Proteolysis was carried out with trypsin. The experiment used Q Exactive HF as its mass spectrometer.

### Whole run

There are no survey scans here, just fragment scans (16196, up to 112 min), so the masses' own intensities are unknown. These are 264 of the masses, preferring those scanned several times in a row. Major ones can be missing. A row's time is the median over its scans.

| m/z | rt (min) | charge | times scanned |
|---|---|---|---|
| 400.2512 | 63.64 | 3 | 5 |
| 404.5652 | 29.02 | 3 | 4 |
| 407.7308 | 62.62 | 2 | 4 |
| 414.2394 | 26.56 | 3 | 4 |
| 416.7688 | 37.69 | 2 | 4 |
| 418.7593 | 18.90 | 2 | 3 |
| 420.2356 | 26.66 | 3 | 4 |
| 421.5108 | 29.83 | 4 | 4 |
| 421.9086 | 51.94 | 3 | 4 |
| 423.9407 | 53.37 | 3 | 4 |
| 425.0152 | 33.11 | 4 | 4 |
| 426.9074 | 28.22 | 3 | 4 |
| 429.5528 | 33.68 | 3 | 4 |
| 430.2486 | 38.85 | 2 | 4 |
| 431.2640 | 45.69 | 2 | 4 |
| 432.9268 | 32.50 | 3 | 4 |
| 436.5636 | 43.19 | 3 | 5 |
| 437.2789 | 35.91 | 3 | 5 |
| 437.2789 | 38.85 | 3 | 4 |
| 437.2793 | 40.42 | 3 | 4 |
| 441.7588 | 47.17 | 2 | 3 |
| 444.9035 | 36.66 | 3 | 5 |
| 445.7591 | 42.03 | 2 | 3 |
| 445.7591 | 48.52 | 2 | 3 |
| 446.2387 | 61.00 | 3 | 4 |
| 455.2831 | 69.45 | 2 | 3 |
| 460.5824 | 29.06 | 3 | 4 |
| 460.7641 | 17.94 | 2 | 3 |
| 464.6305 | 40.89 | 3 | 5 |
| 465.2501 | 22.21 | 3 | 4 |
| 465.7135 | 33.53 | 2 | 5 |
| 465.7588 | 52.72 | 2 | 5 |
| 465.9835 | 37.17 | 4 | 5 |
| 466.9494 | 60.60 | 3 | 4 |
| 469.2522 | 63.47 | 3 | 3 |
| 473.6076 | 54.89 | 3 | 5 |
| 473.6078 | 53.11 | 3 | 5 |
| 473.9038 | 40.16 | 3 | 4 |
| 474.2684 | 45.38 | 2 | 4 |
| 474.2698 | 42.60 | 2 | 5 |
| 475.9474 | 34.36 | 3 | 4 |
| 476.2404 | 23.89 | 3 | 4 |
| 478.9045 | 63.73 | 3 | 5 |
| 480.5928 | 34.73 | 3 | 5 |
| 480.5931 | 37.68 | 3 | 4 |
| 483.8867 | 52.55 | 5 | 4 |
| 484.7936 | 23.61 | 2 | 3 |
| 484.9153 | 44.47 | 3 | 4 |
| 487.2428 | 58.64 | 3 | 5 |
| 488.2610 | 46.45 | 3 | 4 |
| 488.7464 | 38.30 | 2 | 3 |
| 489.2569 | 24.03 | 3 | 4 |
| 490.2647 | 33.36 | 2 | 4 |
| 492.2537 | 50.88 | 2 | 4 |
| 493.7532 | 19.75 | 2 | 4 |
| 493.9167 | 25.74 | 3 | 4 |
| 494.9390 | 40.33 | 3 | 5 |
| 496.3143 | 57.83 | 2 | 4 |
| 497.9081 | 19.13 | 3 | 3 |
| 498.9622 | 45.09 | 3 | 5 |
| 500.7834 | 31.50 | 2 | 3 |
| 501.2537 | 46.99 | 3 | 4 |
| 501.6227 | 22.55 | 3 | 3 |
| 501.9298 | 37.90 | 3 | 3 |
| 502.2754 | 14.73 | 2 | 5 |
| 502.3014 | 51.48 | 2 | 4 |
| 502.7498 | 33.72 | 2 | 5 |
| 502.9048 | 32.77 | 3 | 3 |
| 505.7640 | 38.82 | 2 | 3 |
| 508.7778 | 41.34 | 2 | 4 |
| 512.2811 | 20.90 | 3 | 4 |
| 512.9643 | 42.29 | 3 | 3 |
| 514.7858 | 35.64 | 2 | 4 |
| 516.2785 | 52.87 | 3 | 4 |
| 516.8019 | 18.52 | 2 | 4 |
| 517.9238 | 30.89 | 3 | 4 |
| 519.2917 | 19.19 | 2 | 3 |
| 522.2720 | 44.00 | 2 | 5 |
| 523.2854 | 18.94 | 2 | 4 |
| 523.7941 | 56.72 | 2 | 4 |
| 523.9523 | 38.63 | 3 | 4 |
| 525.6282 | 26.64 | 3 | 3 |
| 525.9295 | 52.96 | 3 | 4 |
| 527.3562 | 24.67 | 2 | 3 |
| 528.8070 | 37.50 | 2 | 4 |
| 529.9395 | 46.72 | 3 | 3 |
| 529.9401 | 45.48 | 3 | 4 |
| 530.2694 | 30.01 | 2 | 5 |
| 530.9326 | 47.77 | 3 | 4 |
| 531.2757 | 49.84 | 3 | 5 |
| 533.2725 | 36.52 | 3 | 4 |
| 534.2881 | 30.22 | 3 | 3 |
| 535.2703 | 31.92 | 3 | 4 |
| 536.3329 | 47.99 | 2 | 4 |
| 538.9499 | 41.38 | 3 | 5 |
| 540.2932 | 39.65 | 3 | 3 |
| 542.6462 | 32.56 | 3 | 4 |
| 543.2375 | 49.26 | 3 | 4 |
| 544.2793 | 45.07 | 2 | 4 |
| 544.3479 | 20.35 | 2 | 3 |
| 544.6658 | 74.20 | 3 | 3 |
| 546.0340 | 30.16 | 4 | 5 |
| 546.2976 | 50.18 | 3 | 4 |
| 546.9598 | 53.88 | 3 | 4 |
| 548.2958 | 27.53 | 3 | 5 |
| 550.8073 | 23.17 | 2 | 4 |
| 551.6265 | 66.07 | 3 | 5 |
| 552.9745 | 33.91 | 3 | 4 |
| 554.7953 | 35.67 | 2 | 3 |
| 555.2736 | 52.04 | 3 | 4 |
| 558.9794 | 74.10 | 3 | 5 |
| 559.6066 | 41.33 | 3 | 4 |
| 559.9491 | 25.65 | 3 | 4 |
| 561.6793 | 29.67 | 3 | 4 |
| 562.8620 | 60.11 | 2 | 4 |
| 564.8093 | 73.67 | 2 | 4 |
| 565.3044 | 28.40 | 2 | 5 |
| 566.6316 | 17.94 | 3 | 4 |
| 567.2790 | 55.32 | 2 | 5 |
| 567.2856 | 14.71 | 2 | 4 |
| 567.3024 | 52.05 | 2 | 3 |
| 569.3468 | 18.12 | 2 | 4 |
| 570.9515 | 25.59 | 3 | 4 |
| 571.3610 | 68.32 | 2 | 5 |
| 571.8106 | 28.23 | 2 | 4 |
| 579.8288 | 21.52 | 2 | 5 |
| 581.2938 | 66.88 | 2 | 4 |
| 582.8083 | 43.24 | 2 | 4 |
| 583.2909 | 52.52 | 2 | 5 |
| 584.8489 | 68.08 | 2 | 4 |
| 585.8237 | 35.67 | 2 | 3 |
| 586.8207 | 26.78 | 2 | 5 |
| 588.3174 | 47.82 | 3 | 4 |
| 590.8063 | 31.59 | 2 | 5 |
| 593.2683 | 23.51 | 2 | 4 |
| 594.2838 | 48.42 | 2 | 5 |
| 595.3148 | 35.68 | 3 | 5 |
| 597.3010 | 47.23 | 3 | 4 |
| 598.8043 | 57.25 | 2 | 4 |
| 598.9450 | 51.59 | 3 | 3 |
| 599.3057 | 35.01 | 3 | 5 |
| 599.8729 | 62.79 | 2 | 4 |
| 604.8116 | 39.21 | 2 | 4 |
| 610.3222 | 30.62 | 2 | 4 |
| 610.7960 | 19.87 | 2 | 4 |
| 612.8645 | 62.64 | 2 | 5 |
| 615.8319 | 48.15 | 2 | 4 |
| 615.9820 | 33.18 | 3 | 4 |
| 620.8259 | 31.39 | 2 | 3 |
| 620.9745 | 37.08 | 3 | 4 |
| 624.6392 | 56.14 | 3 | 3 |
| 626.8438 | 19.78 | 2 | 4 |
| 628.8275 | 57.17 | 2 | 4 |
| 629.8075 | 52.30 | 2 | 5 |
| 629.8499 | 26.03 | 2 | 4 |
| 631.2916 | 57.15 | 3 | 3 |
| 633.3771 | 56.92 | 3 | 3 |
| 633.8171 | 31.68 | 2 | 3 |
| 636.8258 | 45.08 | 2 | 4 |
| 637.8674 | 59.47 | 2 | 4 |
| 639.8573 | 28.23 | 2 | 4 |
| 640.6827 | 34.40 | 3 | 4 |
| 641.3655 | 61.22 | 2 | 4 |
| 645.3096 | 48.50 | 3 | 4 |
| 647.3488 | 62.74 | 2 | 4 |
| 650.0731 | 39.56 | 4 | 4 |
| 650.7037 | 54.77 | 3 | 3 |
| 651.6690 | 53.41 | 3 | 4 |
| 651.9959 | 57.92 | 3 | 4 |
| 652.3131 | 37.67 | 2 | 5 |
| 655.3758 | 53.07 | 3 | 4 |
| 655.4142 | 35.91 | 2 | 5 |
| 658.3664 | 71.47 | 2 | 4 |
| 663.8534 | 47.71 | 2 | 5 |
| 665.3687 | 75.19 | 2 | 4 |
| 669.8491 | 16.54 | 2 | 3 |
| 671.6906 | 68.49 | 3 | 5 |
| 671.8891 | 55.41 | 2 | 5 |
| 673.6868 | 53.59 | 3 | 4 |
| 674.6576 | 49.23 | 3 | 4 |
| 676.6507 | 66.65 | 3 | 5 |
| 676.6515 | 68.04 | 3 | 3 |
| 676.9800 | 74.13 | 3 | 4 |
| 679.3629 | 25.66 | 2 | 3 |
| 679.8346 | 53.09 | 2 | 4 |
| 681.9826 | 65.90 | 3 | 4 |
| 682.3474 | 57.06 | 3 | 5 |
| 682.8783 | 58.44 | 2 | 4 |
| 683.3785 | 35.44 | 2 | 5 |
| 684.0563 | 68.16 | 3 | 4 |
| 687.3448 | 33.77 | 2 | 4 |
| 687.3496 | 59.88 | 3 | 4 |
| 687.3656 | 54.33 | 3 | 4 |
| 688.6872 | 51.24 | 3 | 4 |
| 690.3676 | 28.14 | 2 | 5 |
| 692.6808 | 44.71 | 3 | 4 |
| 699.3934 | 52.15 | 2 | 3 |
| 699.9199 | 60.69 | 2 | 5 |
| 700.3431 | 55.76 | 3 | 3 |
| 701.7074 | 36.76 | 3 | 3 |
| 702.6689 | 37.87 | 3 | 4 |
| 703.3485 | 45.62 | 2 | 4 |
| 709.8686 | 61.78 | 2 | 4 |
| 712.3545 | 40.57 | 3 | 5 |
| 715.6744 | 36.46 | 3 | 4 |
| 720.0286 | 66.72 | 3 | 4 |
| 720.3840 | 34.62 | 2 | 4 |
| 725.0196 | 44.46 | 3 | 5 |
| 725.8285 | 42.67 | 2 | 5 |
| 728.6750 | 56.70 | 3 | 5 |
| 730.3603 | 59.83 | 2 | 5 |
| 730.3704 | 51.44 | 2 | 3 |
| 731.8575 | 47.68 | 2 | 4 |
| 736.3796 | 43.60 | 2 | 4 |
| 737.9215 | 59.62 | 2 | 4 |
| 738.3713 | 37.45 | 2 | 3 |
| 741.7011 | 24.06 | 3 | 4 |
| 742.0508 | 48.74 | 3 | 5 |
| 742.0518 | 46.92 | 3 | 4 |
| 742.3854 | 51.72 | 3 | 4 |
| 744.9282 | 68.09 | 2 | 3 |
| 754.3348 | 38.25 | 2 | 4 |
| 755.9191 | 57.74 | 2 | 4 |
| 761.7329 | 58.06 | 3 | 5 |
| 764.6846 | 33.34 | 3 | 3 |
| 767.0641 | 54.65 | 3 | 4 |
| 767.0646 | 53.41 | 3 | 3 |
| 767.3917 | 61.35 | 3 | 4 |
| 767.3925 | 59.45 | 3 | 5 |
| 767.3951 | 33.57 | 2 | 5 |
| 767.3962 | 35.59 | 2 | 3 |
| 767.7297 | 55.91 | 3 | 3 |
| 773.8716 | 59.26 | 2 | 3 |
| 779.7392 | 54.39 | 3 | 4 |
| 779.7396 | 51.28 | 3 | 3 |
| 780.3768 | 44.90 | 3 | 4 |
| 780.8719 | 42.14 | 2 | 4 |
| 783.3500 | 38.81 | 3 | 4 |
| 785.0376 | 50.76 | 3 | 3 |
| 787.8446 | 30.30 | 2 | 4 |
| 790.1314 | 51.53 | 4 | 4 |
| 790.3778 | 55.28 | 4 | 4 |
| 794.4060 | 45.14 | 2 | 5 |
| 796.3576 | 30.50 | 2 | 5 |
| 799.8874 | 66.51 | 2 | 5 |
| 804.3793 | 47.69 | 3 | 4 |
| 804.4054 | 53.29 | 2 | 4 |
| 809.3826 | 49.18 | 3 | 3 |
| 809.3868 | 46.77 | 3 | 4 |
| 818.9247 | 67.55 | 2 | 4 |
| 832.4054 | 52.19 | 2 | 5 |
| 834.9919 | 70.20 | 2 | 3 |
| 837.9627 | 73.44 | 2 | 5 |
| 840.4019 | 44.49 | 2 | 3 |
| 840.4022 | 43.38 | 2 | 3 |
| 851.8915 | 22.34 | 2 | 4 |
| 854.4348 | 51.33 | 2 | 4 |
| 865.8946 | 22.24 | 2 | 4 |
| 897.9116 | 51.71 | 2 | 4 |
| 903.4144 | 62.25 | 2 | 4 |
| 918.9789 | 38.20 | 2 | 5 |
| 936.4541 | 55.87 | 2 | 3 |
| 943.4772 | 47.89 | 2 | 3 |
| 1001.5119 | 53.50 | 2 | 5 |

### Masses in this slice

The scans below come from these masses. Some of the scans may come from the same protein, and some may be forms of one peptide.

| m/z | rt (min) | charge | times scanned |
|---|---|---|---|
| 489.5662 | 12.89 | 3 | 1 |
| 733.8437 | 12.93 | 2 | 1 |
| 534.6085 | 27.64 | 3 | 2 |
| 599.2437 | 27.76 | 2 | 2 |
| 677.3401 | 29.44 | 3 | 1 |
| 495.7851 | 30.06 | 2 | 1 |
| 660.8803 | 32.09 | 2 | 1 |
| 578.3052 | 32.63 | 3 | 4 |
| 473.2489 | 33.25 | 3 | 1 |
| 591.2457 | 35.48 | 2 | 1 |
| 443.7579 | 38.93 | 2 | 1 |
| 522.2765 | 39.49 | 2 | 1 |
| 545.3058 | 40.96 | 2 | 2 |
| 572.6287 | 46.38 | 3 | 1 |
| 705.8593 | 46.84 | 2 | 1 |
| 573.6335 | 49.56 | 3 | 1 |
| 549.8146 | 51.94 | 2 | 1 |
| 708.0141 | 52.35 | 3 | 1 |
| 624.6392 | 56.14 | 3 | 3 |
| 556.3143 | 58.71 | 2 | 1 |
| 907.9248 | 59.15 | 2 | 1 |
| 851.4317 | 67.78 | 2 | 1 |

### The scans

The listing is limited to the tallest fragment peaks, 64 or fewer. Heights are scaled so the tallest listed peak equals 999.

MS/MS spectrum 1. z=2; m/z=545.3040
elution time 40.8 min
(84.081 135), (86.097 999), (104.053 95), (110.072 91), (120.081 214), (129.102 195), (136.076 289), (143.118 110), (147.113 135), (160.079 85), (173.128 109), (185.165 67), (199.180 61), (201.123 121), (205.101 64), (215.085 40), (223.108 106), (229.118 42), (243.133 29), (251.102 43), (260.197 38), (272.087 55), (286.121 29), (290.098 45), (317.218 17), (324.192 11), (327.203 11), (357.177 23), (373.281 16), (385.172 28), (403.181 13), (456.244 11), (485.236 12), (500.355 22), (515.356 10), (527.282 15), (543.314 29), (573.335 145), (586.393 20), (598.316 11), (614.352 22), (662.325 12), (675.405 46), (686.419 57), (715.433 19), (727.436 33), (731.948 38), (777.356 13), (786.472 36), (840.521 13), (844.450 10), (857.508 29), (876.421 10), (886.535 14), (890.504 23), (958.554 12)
Ranking:
  MTAAEAAALIK: 99%
Explained peaks: 84.08 [immonium K-NH3], 86.10 [immonium L/I], 104.05 [immonium M], 129.10 [y1-H2O], 147.11 [y1], 205.10 [a2], 215.09 [b2-H2O], 260.20 [y2], 286.12 [b3-H2O], 327.20 [internal-AAAL], 373.28 [y3], 515.36 [y5], 586.39 [y6], 715.43 [y7], 786.47 [y8], 857.51 [y9], 958.55 [y10]

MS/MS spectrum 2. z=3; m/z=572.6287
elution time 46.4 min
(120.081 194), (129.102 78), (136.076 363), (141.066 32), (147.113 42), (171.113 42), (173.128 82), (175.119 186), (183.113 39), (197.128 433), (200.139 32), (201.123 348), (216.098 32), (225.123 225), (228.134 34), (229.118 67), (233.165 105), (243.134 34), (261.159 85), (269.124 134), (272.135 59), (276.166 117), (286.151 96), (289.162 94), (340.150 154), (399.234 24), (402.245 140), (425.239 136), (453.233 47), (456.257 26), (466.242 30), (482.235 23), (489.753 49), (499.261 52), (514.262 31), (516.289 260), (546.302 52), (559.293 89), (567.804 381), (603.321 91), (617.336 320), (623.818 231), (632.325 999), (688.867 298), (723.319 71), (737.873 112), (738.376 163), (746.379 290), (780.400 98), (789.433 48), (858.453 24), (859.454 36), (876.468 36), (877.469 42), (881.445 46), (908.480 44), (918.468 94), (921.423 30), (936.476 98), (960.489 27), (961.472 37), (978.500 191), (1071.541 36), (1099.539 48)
Ranking:
  [-17.0265]-QLDIERPTYTNLNR: 99%
Explained peaks: 136.08 [immonium Y], 175.12 [y1], 197.13 [a2], 200.14 [internal-NL-CO], 201.12 [internal-LD-CO], 216.10 [internal-TN], 225.12 [b2], 228.13 [internal-NL], 229.12 [internal-LD], 243.13 [internal-IE], 272.14 [y2-NH3], 286.15 [internal-ER], 289.16 [y2], 340.15 [b3], 399.23 [internal-IER], 402.25 [y3], 425.24 [a4], 453.23 [b4], 489.75 [y8++], 499.26 [y4-NH3], 514.26 [internal-DIER], 516.29 [y4], 559.29 [y9-NH3++], 567.80 [y9++], 617.34 [y5], 623.82 [y10-NH3++], 632.33 [y10++], 688.87 [y11++], 737.87 [y12-NH3++], 738.38 [b6], 746.38 [y12++], 780.40 [y6], 881.45 [y7], 908.48 [a8], 918.47 [b8-H2O], 936.48 [b8], 960.49 [y8-H2O], 961.47 [y8-NH3], 978.50 [y8], 1071.54 [a9], 1099.54 [b9]

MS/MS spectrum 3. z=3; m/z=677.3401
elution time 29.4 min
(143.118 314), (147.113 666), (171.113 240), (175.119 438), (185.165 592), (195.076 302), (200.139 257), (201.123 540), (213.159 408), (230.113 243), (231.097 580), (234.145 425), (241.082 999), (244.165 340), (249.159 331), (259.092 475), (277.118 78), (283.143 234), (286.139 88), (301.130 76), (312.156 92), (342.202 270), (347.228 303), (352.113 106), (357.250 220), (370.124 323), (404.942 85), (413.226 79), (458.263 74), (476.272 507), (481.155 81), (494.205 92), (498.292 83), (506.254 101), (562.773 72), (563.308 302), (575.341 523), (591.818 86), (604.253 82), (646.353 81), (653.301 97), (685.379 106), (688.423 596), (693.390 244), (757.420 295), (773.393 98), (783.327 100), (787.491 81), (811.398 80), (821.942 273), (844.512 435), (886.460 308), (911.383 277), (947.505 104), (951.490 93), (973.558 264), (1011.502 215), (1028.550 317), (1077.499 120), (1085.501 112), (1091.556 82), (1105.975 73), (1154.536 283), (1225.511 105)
Ranking:
  EEEEQRQQEGVIVELSK: 99%
Explained peaks: 147.11 [y1], 185.17 [internal-VI-CO], 201.12 [internal-LS], 213.16 [internal-VI], 231.10 [a2], 234.15 [y2], 241.08 [b2-H2O], 259.09 [b2], 286.14 [internal-EGV], 342.20 [internal-IVE], 347.23 [y3], 370.12 [b3-H2O], 413.23 [internal-QRQ], 458.26 [y4-H2O], 476.27 [y4], 575.34 [y5], 688.42 [y6], 693.39 [y12++], 757.42 [y13++], 783.33 [b6-H2O], 787.49 [y7], 821.94 [y14++], 844.51 [y8], 886.46 [y15++], 911.38 [b7-H2O], 973.56 [y9], 1225.51 [b10-H2O]

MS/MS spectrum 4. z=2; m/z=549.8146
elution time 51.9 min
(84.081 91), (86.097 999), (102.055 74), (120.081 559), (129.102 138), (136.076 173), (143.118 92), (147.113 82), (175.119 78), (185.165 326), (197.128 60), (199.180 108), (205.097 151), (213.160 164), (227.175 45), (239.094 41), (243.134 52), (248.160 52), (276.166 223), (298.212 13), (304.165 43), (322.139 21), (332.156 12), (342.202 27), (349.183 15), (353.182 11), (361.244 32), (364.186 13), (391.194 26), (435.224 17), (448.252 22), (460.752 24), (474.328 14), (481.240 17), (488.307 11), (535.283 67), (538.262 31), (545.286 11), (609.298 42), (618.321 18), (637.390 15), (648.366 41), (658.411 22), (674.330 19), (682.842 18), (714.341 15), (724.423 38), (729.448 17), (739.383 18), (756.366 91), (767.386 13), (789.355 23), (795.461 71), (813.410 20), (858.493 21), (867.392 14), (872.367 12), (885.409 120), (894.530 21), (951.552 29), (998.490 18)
Ranking:
  FGVASYLLTK: 99%
Explained peaks: 84.08 [immonium K-NH3], 86.10 [immonium L/I], 120.08 [immonium F], 129.10 [y1-H2O], 136.08 [immonium Y], 147.11 [y1], 199.18 [internal-LL-CO], 205.10 [b2], 227.18 [internal-LL], 248.16 [y2], 304.17 [b3], 322.14 [internal-ASY], 361.24 [y3], 364.19 [internal-SYL], 435.22 [internal-ASYL], 474.33 [y4], 637.39 [y5], 724.42 [y6], 795.46 [y7], 894.53 [y8], 951.55 [y9]

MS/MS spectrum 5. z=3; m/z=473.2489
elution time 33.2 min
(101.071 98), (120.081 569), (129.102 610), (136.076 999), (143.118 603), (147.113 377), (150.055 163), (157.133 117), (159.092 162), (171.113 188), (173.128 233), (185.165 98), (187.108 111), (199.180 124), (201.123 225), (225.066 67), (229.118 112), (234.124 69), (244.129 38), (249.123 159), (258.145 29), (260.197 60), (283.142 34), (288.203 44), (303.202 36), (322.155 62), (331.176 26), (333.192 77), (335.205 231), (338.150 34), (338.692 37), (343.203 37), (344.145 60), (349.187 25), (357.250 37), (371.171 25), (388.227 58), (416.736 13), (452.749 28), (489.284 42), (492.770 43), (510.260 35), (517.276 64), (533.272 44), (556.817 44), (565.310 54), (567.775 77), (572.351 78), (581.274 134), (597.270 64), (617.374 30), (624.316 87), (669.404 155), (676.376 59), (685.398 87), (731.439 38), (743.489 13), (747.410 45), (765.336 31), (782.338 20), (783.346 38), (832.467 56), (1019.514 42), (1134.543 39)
Ranking:
  AVLDDATDKWGVK: 99%
Explained peaks: 129.10 [y1-H2O], 143.12 [a2], 147.11 [y1], 159.09 [immonium W], 171.11 [b2], 303.20 [y3], 344.15 [internal-LDD], 452.75 [y8++], 489.28 [y4], 510.26 [y9++], 567.78 [y10++], 617.37 [y5], 624.32 [y11++], 783.35 [b8-H2O], 1019.51 [y9], 1134.54 [y10]

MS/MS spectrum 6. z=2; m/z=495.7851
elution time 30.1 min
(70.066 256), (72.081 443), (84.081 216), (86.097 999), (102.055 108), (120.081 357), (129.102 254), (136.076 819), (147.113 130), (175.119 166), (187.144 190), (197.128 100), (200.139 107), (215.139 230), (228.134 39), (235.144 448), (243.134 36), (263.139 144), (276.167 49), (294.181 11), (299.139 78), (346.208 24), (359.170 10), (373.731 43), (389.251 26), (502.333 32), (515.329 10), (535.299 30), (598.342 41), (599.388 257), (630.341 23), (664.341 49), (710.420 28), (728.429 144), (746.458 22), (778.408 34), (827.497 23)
Ranking:
  YVEPLITR: 99%
Explained peaks: 70.07 [immonium P], 72.08 [immonium V], 86.10 [immonium L/I], 102.06 [immonium E], 136.08 [immonium Y], 175.12 [y1], 187.14 [internal-IT-CO], 197.13 [internal-IT-H2O], 215.14 [internal-IT], 235.14 [a2], 263.14 [b2], 276.17 [y2], 389.25 [y3], 502.33 [y4], 599.39 [y5], 710.42 [y6-H2O], 728.43 [y6], 827.50 [y7]

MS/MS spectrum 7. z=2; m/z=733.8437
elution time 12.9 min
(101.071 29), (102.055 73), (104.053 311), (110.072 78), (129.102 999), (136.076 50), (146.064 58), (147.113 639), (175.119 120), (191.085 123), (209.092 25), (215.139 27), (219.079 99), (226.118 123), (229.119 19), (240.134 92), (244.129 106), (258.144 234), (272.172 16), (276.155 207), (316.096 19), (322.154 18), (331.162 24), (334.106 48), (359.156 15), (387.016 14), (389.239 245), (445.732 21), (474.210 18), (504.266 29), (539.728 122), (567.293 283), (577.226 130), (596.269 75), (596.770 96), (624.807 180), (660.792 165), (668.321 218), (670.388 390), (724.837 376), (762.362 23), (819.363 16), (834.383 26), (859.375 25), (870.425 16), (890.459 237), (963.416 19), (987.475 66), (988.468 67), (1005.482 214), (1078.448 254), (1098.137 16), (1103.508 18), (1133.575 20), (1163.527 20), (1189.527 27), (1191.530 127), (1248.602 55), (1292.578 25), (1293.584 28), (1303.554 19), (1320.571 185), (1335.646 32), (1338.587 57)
Ranking:
  MSDKDTREDIQ[+0.9840]K: 99%
Explained peaks: 102.06 [immonium E], 104.05 [immonium M], 129.10 [y1-H2O], 147.11 [y1], 191.09 [a2], 219.08 [b2], 229.12 [internal-DI], 244.13 [internal-DK], 258.14 [y2-H2O], 276.16 [y2], 316.10 [b3-H2O], 331.16 [internal-SDK], 334.11 [b3], 359.16 [internal-DKD], 389.24 [y3], 445.73 [y7++], 504.27 [y4], 539.73 [b9++], 567.29 [y9++], 577.23 [b5], 596.27 [b10++], 596.77 [b10++ M+1], 624.81 [y10++], 660.79 [b11++], 668.32 [y11++], 724.84 [precursor-H2O++], 834.38 [b7], 890.46 [y7], 963.42 [b8], 987.48 [y8-H2O], 988.47 [y8-NH3], 1005.48 [y8], 1078.45 [b9], 1133.58 [y9], 1191.53 [b10], 1248.60 [y10], 1292.58 [a11], 1293.58 [a11 M+1], 1303.55 [b11-NH3], 1320.57 [b11], 1335.65 [y11]

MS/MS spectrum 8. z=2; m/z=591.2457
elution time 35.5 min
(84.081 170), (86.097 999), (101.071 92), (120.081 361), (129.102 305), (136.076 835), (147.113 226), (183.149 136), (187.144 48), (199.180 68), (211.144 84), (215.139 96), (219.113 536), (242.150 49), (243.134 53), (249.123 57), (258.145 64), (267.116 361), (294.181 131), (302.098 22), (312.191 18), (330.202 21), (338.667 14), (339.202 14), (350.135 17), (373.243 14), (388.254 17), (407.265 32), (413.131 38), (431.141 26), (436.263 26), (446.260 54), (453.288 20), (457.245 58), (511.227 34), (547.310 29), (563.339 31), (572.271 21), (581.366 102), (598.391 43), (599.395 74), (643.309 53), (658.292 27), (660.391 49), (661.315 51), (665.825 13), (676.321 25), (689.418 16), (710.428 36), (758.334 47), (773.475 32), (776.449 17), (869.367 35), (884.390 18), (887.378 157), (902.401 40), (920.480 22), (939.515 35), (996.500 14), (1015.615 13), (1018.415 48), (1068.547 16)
Ranking:
  YMEDADYFK: 99%
Explained peaks: 84.08 [immonium K-NH3], 120.08 [immonium F], 129.10 [y1-H2O], 136.08 [immonium Y], 147.11 [y1], 267.12 [a2], 294.18 [y2], 302.10 [internal-DAD], 350.14 [internal-ADY], 431.14 [internal-EDAD], 457.25 [y3], 572.27 [y4], 643.31 [y5], 758.33 [y6], 869.37 [y7-H2O], 887.38 [y7], 1018.42 [y8]

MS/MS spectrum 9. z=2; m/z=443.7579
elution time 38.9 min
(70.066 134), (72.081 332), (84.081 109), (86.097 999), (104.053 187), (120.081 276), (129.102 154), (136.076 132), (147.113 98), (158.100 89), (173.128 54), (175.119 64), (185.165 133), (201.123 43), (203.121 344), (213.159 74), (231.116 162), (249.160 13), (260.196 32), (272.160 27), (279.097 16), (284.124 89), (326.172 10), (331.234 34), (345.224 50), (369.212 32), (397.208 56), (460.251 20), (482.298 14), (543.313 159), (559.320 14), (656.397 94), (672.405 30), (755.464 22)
Ranking:
  MVPVEALK: 75%
  none of these: 25%
Explained peaks: 70.07 [immonium P], 72.08 [immonium V], 84.08 [immonium K-NH3], 86.10 [immonium L/I], 104.05 [immonium M], 129.10 [y1-H2O], 147.11 [y1], 203.12 [a2], 231.12 [b2], 260.20 [y2], 326.17 [internal-PVE], 331.23 [y3], 397.21 [internal-PVEA], 656.40 [y6], 755.46 [y7]

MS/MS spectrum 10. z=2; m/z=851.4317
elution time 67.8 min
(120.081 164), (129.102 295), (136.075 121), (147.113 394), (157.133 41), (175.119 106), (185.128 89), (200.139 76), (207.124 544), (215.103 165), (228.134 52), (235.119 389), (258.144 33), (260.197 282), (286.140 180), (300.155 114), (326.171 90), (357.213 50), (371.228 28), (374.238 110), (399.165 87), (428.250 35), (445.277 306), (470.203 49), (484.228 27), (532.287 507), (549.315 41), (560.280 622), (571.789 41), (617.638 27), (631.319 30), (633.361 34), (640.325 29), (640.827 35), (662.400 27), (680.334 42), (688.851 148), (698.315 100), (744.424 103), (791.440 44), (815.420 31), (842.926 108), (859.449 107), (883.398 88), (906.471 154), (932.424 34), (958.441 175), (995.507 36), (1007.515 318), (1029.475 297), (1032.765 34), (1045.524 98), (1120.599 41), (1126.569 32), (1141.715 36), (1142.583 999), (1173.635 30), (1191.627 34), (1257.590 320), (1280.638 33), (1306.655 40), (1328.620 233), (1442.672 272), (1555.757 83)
Ranking:
  [-17.0265]-QLTPHPWDALDANLK: 99%
Explained peaks: 129.10 [y1-H2O], 147.11 [y1], 157.13 [internal-AL-CO], 185.13 [internal-AL], 200.14 [internal-NL-CO], 207.12 [internal-PH-CO], 228.13 [internal-NL], 235.12 [internal-PH], 260.20 [y2], 300.16 [internal-DAL], 326.17 [b3], 357.21 [y3-NH3], 374.24 [y3], 399.17 [internal-PWD], 428.25 [y4-NH3], 445.28 [y4], 470.20 [internal-PWDA], 532.29 [a5], 560.28 [b5], 571.79 [b10++], 631.32 [y11-H2O++], 640.33 [y11++], 640.83 [y11++ M+1], 680.33 [y12-NH3++], 688.85 [y12++], 698.32 [internal-PWDALD], 744.42 [y7], 842.93 [precursor-NH3++], 859.45 [y8], 958.44 [b8], 1029.48 [b9], 1045.52 [y9], 1257.59 [b11], 1328.62 [b12], 1442.67 [b13], 1555.76 [b14]

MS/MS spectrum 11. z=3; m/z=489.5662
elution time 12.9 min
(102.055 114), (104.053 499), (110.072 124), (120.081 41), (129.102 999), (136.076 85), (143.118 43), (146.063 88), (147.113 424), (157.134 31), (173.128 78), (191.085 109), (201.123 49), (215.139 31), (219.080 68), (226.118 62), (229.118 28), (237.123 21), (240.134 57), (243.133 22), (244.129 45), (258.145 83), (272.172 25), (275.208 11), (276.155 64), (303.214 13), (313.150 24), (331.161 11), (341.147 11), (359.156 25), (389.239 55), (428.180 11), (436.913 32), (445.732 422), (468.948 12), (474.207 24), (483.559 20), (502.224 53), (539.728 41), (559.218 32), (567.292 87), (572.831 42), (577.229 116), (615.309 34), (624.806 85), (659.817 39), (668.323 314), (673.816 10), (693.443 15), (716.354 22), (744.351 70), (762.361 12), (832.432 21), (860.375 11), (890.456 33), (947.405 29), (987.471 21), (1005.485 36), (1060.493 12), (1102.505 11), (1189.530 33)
The same neutral mass as scan 7, at another charge and at about the same time. Recurring here: that scan's y2, y3, y7, y7++, y8, y9++, y10++ and y11++.
Ranking:
  MSDKDTREDIQ[+0.9840]K: 99%
Explained peaks: 102.06 [immonium E], 104.05 [immonium M], 129.10 [y1-H2O], 147.11 [y1], 191.09 [a2], 201.12 [internal-DI-CO], 215.14 [internal-IQ[+0.9840]-CO], 219.08 [b2], 229.12 [internal-DI], 243.13 [internal-IQ[+0.9840]], 244.13 [internal-DK], 258.15 [y2-H2O], 276.16 [y2], 313.15 [internal-SDK-H2O], 331.16 [internal-SDK], 359.16 [internal-DKD], 389.24 [y3], 445.73 [y7++], 483.56 [precursor-H2O+++], 502.22 [internal-DTRE], 539.73 [b9++], 559.22 [b5-H2O], 567.29 [y9++], 577.23 [b5], 624.81 [y10++], 668.32 [y11++], 890.46 [y7], 987.47 [y8-H2O], 1005.49 [y8]

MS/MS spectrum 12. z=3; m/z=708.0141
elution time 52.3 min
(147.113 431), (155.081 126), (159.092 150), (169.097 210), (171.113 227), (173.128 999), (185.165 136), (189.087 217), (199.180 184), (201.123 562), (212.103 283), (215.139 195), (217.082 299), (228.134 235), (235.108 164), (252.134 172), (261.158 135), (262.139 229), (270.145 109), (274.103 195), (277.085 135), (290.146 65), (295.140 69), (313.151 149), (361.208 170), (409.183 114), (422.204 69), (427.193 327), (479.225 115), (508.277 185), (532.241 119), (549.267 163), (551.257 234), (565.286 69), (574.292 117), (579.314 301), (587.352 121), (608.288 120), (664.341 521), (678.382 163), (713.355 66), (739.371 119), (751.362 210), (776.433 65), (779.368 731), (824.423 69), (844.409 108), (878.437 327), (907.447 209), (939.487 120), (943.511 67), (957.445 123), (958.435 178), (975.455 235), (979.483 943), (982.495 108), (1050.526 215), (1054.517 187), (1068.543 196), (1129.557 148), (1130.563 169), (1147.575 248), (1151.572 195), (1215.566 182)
Ranking:
  IGTYNPNTNPATVDLNFDR: 99%
Explained peaks: 171.11 [b2], 252.13 [internal-PAT-H2O], 270.15 [internal-PAT], 290.15 [y2], 295.14 [internal-PNT-H2O], 313.15 [internal-PNT], 427.19 [internal-NPNT], 532.24 [b5-NH3], 549.27 [b5], 551.26 [y4], 565.29 [y10-H2O++], 574.29 [y10++], 664.34 [y5], 779.37 [y6], 844.41 [y15++], 878.44 [y7], 957.45 [b9-H2O], 958.44 [b9-NH3], 975.46 [b9], 979.48 [y8], 1050.53 [y9], 1129.56 [y10-H2O], 1130.56 [y10-H2O M+1], 1147.58 [y10]
Probable second peptide in the scan: SEGSFGVGDFGDLK [z=2] - 147.11 [y1], 217.08 [b2], 274.10 [b3], 579.31 [y5], 751.36 [y7], 907.45 [y9], 1054.52 [y10]

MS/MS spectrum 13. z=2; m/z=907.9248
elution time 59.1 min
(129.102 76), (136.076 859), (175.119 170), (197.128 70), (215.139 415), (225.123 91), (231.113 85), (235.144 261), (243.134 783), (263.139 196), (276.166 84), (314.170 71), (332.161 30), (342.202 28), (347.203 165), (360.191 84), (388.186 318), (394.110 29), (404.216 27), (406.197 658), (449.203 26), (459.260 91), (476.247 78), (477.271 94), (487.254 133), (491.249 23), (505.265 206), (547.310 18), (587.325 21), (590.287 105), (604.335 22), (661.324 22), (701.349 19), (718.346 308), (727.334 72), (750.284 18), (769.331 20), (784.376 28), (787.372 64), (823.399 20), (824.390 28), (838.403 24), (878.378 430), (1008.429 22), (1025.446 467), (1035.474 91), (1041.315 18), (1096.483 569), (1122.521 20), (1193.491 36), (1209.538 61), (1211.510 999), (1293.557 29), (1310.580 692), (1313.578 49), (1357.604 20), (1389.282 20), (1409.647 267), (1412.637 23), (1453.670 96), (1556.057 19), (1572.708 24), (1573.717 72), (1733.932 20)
Ranking:
  ELYVVDAFC[+57.0215]GANEATR: 99%
Explained peaks: 136.08 [immonium Y], 175.12 [y1], 215.14 [a2], 225.12 [b2-H2O], 235.14 [internal-YV-CO], 243.13 [b2], 263.14 [internal-YV], 276.17 [y2], 314.17 [internal-VVD], 347.20 [y3], 388.19 [b3-H2O], 406.20 [b3], 476.25 [y4], 477.27 [a4], 487.25 [b4-H2O], 505.27 [b4], 590.29 [y5], 604.34 [b5], 661.32 [y6], 701.35 [b6-H2O], 718.35 [y7], 878.38 [y8], 1025.45 [y9], 1096.48 [y10], 1193.49 [y11-H2O], 1211.51 [y11], 1293.56 [y12-NH3], 1310.58 [y12], 1409.65 [y13], 1572.71 [y14]

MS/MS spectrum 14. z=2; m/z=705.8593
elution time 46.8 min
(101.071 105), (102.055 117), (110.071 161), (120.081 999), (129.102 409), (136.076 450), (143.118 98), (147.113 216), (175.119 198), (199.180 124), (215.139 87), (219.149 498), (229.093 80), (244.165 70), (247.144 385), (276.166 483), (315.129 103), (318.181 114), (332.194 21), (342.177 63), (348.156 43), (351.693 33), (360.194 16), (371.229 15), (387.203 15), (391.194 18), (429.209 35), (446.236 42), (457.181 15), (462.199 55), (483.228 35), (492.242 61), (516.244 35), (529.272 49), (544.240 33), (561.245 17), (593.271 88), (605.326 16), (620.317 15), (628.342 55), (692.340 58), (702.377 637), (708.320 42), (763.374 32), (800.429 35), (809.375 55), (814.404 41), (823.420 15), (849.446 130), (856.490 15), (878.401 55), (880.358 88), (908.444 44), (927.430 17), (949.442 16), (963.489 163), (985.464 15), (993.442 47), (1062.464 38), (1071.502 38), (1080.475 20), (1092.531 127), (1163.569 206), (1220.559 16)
Ranking:
  VFAENFPITDTR as its M+1 isotope: 99%
Explained peaks: 102.06 [immonium E], 120.08 [immonium F], 175.12 [y1], 215.14 [internal-IT], 219.15 [a2], 247.14 [b2], 276.17 [y2], 315.13 [internal-AEN], 318.18 [b3], 348.16 [internal-FAE], 351.69 [y6++], 391.19 [y3], 429.21 [b4-H2O], 462.20 [internal-FAEN], 492.24 [y4], 544.24 [b5-NH3], 605.33 [y5], 702.38 [y6], 849.45 [y7], 963.49 [y8], 1092.53 [y9], 1163.57 [y10]

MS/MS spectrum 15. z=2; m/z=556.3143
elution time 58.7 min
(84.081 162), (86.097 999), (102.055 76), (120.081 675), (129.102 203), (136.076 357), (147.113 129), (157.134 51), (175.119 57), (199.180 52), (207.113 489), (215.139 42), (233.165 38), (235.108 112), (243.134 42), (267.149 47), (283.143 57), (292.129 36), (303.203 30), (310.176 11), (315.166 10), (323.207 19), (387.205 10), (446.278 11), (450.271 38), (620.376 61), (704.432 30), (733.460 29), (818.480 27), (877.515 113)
Ranking:
  SFGSIGIFGVK: 99%
Explained peaks: 84.08 [immonium K-NH3], 86.10 [immonium L/I], 120.08 [immonium F], 129.10 [y1-H2O], 147.11 [y1], 207.11 [a2], 235.11 [b2], 292.13 [b3], 303.20 [y3], 315.17 [internal-GSIG], 450.27 [y4], 620.38 [y6], 733.46 [y7], 877.52 [y9]

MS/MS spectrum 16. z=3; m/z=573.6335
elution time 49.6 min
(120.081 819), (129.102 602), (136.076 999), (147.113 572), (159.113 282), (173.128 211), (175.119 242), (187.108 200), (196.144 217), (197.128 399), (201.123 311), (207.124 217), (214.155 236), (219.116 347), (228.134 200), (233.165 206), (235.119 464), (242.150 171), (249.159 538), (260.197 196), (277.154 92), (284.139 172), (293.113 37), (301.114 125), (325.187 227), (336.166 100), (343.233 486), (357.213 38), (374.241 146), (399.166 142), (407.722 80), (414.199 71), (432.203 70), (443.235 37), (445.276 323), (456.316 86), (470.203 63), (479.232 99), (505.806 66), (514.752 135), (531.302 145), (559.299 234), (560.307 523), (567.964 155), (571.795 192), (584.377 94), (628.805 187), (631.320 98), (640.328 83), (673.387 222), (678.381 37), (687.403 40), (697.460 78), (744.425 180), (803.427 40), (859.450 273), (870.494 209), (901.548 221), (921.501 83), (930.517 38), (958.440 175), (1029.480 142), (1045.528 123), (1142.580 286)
Relative to scan 10, the neutral mass is about 17.03 Da heavier. Recurring here: that scan's y1, y2, y3, y4, y7, y8, y9 and y11++.
Ranking:
  QLTPHPWDALDANLK: 99%
Explained peaks: 129.10 [y1-H2O], 147.11 [y1], 214.16 [a2], 242.15 [b2], 260.20 [y2], 301.11 [internal-DAN], 325.19 [b3-H2O], 336.17 [internal-TPH], 357.21 [y3-NH3], 374.24 [y3], 399.17 [internal-PWD], 414.20 [internal-LDAN], 445.28 [y4], 470.20 [internal-PWDA], 479.23 [b8-H2O++], 514.75 [b9-H2O++], 559.30 [b5-H2O], 560.31 [y5], 571.80 [y10++], 628.81 [b11-H2O++], 631.32 [y11-H2O++], 640.33 [y11++], 673.39 [y6], 744.43 [y7], 859.45 [y8], 958.44 [b8-NH3], 1029.48 [b9-NH3], 1045.53 [y9], 1142.58 [y10]

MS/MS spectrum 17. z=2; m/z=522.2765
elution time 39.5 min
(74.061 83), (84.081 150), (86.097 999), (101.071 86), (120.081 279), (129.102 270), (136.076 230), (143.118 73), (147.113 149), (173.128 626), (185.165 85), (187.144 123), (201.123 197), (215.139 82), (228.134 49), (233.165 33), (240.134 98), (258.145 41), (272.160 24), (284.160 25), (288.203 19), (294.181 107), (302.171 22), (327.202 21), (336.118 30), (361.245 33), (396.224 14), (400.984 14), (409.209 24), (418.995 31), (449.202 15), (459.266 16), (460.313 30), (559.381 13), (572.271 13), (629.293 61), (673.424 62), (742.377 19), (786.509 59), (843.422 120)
Ranking:
  TVTLGYDFK: 99%
Explained peaks: 74.06 [a1], 84.08 [immonium K-NH3], 86.10 [immonium L/I], 120.08 [immonium F], 129.10 [y1-H2O], 136.08 [immonium Y], 147.11 [y1], 173.13 [a2], 187.14 [internal-TL-CO], 201.12 [b2], 215.14 [internal-TL], 272.16 [internal-TLG], 284.16 [b3-H2O], 294.18 [y2], 302.17 [b3], 336.12 [internal-GYD], 409.21 [y3], 449.20 [internal-LGYD], 572.27 [y4], 629.29 [y5], 742.38 [y6], 843.42 [y7]

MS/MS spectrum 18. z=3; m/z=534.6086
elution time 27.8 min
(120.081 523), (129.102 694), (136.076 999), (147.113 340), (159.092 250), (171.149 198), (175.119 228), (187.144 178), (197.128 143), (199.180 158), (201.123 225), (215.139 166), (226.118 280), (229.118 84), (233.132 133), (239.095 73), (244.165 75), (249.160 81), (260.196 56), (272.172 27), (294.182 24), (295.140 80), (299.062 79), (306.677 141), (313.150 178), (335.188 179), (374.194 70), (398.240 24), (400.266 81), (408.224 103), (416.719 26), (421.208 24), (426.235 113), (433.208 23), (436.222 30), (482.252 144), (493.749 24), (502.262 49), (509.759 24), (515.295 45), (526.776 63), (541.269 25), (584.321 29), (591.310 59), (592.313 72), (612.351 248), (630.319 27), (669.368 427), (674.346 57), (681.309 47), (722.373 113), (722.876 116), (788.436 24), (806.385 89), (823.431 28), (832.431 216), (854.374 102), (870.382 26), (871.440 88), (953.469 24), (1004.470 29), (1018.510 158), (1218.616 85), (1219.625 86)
Ranking:
  SAPQSIWYGPDRPK: 99%
Explained peaks: 129.10 [y1-H2O], 136.08 [immonium Y], 147.11 [y1], 159.09 [immonium W], 244.17 [y2], 295.14 [internal-PQS-H2O], 306.68 [y5++], 313.15 [internal-PQS], 335.19 [y6++], 400.27 [y3], 416.72 [y7++], 426.24 [internal-PQSI], 509.76 [y8++], 515.30 [y4], 612.35 [y5], 669.37 [y6], 722.37 [y12++], 722.88 [y12++ M+1], 832.43 [y7], 1018.51 [y8], 1218.62 [y10], 1219.63 [y10 M+1]

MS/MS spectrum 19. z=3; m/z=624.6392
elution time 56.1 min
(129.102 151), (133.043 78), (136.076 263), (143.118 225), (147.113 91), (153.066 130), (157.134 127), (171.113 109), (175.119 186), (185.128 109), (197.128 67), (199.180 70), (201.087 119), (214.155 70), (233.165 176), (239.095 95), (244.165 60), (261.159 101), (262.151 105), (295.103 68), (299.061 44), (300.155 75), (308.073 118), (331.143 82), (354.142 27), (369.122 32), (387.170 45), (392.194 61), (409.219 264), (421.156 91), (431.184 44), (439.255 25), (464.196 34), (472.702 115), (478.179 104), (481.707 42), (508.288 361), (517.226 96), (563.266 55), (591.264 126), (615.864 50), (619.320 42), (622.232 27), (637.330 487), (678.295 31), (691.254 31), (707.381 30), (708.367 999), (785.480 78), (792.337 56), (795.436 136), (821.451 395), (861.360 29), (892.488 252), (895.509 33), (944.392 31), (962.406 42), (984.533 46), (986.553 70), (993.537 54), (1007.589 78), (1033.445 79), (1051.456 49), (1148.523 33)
Ranking:
  AVC[+57.0215]M[+15.9949]ISNSTAIAEVFSR: 99%
Explained peaks: 133.04 [immonium C(cam)], 143.12 [a2], 157.13 [internal-AI-CO], 171.11 [b2], 175.12 [y1], 185.13 [internal-AI], 201.09 [internal-AE], 262.15 [y2], 300.16 [internal-AEV], 308.07 [internal-C[+57.0215]M[+15.9949]], 331.14 [b3], 392.19 [y3-NH3], 409.22 [y3], 421.16 [internal-C[+57.0215]M[+15.9949]I], 478.18 [b4], 508.29 [y4], 563.27 [a5], 591.26 [b5], 619.32 [y5-H2O], 637.33 [y5], 678.30 [b6], 708.37 [y6], 792.34 [b7], 821.45 [y7], 861.36 [b8-H2O], 892.49 [y8], 962.41 [b9-H2O], 993.54 [y9], 1033.45 [b10-H2O], 1051.46 [b10]

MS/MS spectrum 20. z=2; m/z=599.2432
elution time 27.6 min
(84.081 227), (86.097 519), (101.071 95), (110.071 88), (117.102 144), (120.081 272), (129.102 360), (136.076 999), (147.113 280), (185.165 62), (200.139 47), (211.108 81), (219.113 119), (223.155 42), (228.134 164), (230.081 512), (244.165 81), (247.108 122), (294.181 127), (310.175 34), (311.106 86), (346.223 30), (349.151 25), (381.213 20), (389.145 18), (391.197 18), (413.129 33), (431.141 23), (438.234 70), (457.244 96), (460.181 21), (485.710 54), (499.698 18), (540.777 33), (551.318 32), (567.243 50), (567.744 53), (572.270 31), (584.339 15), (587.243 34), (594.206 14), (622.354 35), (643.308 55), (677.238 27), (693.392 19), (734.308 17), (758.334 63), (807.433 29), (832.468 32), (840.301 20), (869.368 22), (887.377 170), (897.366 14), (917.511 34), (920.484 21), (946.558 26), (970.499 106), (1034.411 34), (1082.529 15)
Compared with scan 8, the neutral mass is about 15.99 Da heavier. Recurring here: scan 8's y1, y2, y3, y4, y5, y6 and y7. Shifted by that mass: scan 8's y8 to 1034.41.
Ranking:
  YM[+15.9949]EDADYFK: 99%
Explained peaks: 84.08 [immonium K-NH3], 120.08 [immonium F], 129.10 [y1-H2O], 136.08 [immonium Y], 147.11 [y1], 247.11 [b2-CH4SO], 294.18 [y2], 311.11 [b2], 431.14 [internal-EDAD], 457.24 [y3], 567.24 [precursor-CH4SO++], 567.74 [precursor-CH4SO++ M+1], 572.27 [y4], 643.31 [y5], 677.24 [b6-CH4SO], 758.33 [y6], 840.30 [b7-CH4SO], 869.37 [y7-H2O], 887.38 [y7], 1034.41 [y8]

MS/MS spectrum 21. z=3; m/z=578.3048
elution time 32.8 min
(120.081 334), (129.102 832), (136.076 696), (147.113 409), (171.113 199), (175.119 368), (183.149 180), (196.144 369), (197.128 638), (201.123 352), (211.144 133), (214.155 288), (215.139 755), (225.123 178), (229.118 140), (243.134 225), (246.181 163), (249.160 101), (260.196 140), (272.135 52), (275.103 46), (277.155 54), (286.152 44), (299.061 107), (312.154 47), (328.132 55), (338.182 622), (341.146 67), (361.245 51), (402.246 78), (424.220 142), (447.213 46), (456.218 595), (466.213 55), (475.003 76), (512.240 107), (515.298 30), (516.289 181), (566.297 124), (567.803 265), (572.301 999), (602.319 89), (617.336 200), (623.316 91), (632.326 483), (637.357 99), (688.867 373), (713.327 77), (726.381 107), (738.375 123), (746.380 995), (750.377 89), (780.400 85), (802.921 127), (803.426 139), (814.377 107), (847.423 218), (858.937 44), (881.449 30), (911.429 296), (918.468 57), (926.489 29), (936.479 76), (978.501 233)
Compared with scan 2, the neutral mass is about 17.03 Da heavier. Shared peaks include that scan's y5, y6, y7, y8, y9++, y10++, y11++ and y12++.
Ranking:
  QLDIERPTYTNLNR: 99%
Explained peaks: 136.08 [immonium Y], 175.12 [y1], 201.12 [internal-LD-CO], 214.16 [a2], 215.14 [internal-IE-CO], 225.12 [b2-NH3], 229.12 [internal-LD], 243.13 [internal-IE], 272.14 [y2-NH3], 286.15 [internal-ER], 402.25 [y3], 516.29 [y4], 567.80 [y9++], 572.30 [precursor-H2O+++], 617.34 [y5], 623.32 [y10-H2O++], 632.33 [y10++], 688.87 [y11++], 738.38 [b6-NH3], 746.38 [y12++], 780.40 [y6], 802.92 [y13++], 803.43 [y13++ M+1], 881.45 [y7], 936.48 [b8-NH3], 978.50 [y8]

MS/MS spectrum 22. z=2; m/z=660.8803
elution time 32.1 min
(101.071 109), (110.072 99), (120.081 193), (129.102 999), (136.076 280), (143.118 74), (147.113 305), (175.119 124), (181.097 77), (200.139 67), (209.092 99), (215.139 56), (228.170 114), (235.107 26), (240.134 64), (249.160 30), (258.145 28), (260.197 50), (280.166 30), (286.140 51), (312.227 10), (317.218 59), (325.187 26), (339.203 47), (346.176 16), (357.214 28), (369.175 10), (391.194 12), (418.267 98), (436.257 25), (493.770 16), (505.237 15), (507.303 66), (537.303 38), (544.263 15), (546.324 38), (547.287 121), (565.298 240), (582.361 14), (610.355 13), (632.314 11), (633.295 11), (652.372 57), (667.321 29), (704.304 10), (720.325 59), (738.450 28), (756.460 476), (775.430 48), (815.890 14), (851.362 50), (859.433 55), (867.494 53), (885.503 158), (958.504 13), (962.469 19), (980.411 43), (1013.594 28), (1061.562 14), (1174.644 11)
Ranking:
  [-17.0265]-QPVKEPLQTGLK: 99%
Explained peaks: 101.07 [immonium Q], 129.10 [y1-H2O], 147.11 [y1], 181.10 [a2], 209.09 [b2], 228.17 [internal-VK], 240.13 [internal-KE-H2O], 258.15 [internal-KE], 260.20 [y2], 280.17 [a3], 317.22 [y3], 339.20 [internal-PLQ], 357.21 [internal-VKE], 418.27 [y4], 436.26 [b4], 493.77 [b9-H2O++], 507.30 [y9++], 537.30 [a5], 546.32 [y5], 547.29 [b5-H2O], 565.30 [b5], 610.36 [internal-PLQTGL], 652.37 [precursor-NH3++], 738.45 [y7-H2O], 756.46 [y7], 775.43 [b7], 867.49 [y8-H2O], 885.50 [y8], 1013.59 [y9], 1061.56 [b10], 1174.64 [b11]

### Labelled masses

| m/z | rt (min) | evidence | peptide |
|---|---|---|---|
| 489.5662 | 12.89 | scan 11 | MSDKDTREDIQ[+0.9840]K |
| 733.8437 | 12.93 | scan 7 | MSDKDTREDIQ[+0.9840]K |
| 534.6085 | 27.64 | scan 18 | SAPQSIWYGPDRPK |
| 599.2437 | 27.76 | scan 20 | YM[+15.9949]EDADYFK |
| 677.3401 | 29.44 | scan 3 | EEEEQRQQEGVIVELSK |
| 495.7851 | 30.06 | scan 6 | YVEPLITR |
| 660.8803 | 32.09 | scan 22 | [-17.0265]-QPVKEPLQTGLK |
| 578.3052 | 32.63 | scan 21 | QLDIERPTYTNLNR |
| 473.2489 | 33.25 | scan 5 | AVLDDATDKWGVK |
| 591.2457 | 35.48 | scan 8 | YMEDADYFK |
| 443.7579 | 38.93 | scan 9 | MVPVEALK (uncertain) |
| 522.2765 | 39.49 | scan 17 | TVTLGYDFK |
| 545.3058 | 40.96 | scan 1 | MTAAEAAALIK |
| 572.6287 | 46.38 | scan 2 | [-17.0265]-QLDIERPTYTNLNR |
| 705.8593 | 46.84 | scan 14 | VFAENFPITDTR as its M+1 isotope |
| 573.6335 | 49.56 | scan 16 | QLTPHPWDALDANLK |
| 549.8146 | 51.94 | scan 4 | FGVASYLLTK |
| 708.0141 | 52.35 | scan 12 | IGTYNPNTNPATVDLNFDR |
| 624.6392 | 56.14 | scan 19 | AVC[+57.0215]M[+15.9949]ISNSTAIAEVFSR |
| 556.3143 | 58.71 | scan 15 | SFGSIGIFGVK |
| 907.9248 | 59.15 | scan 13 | ELYVVDAFC[+57.0215]GANEATR |
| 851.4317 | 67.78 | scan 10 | [-17.0265]-QLTPHPWDALDANLK |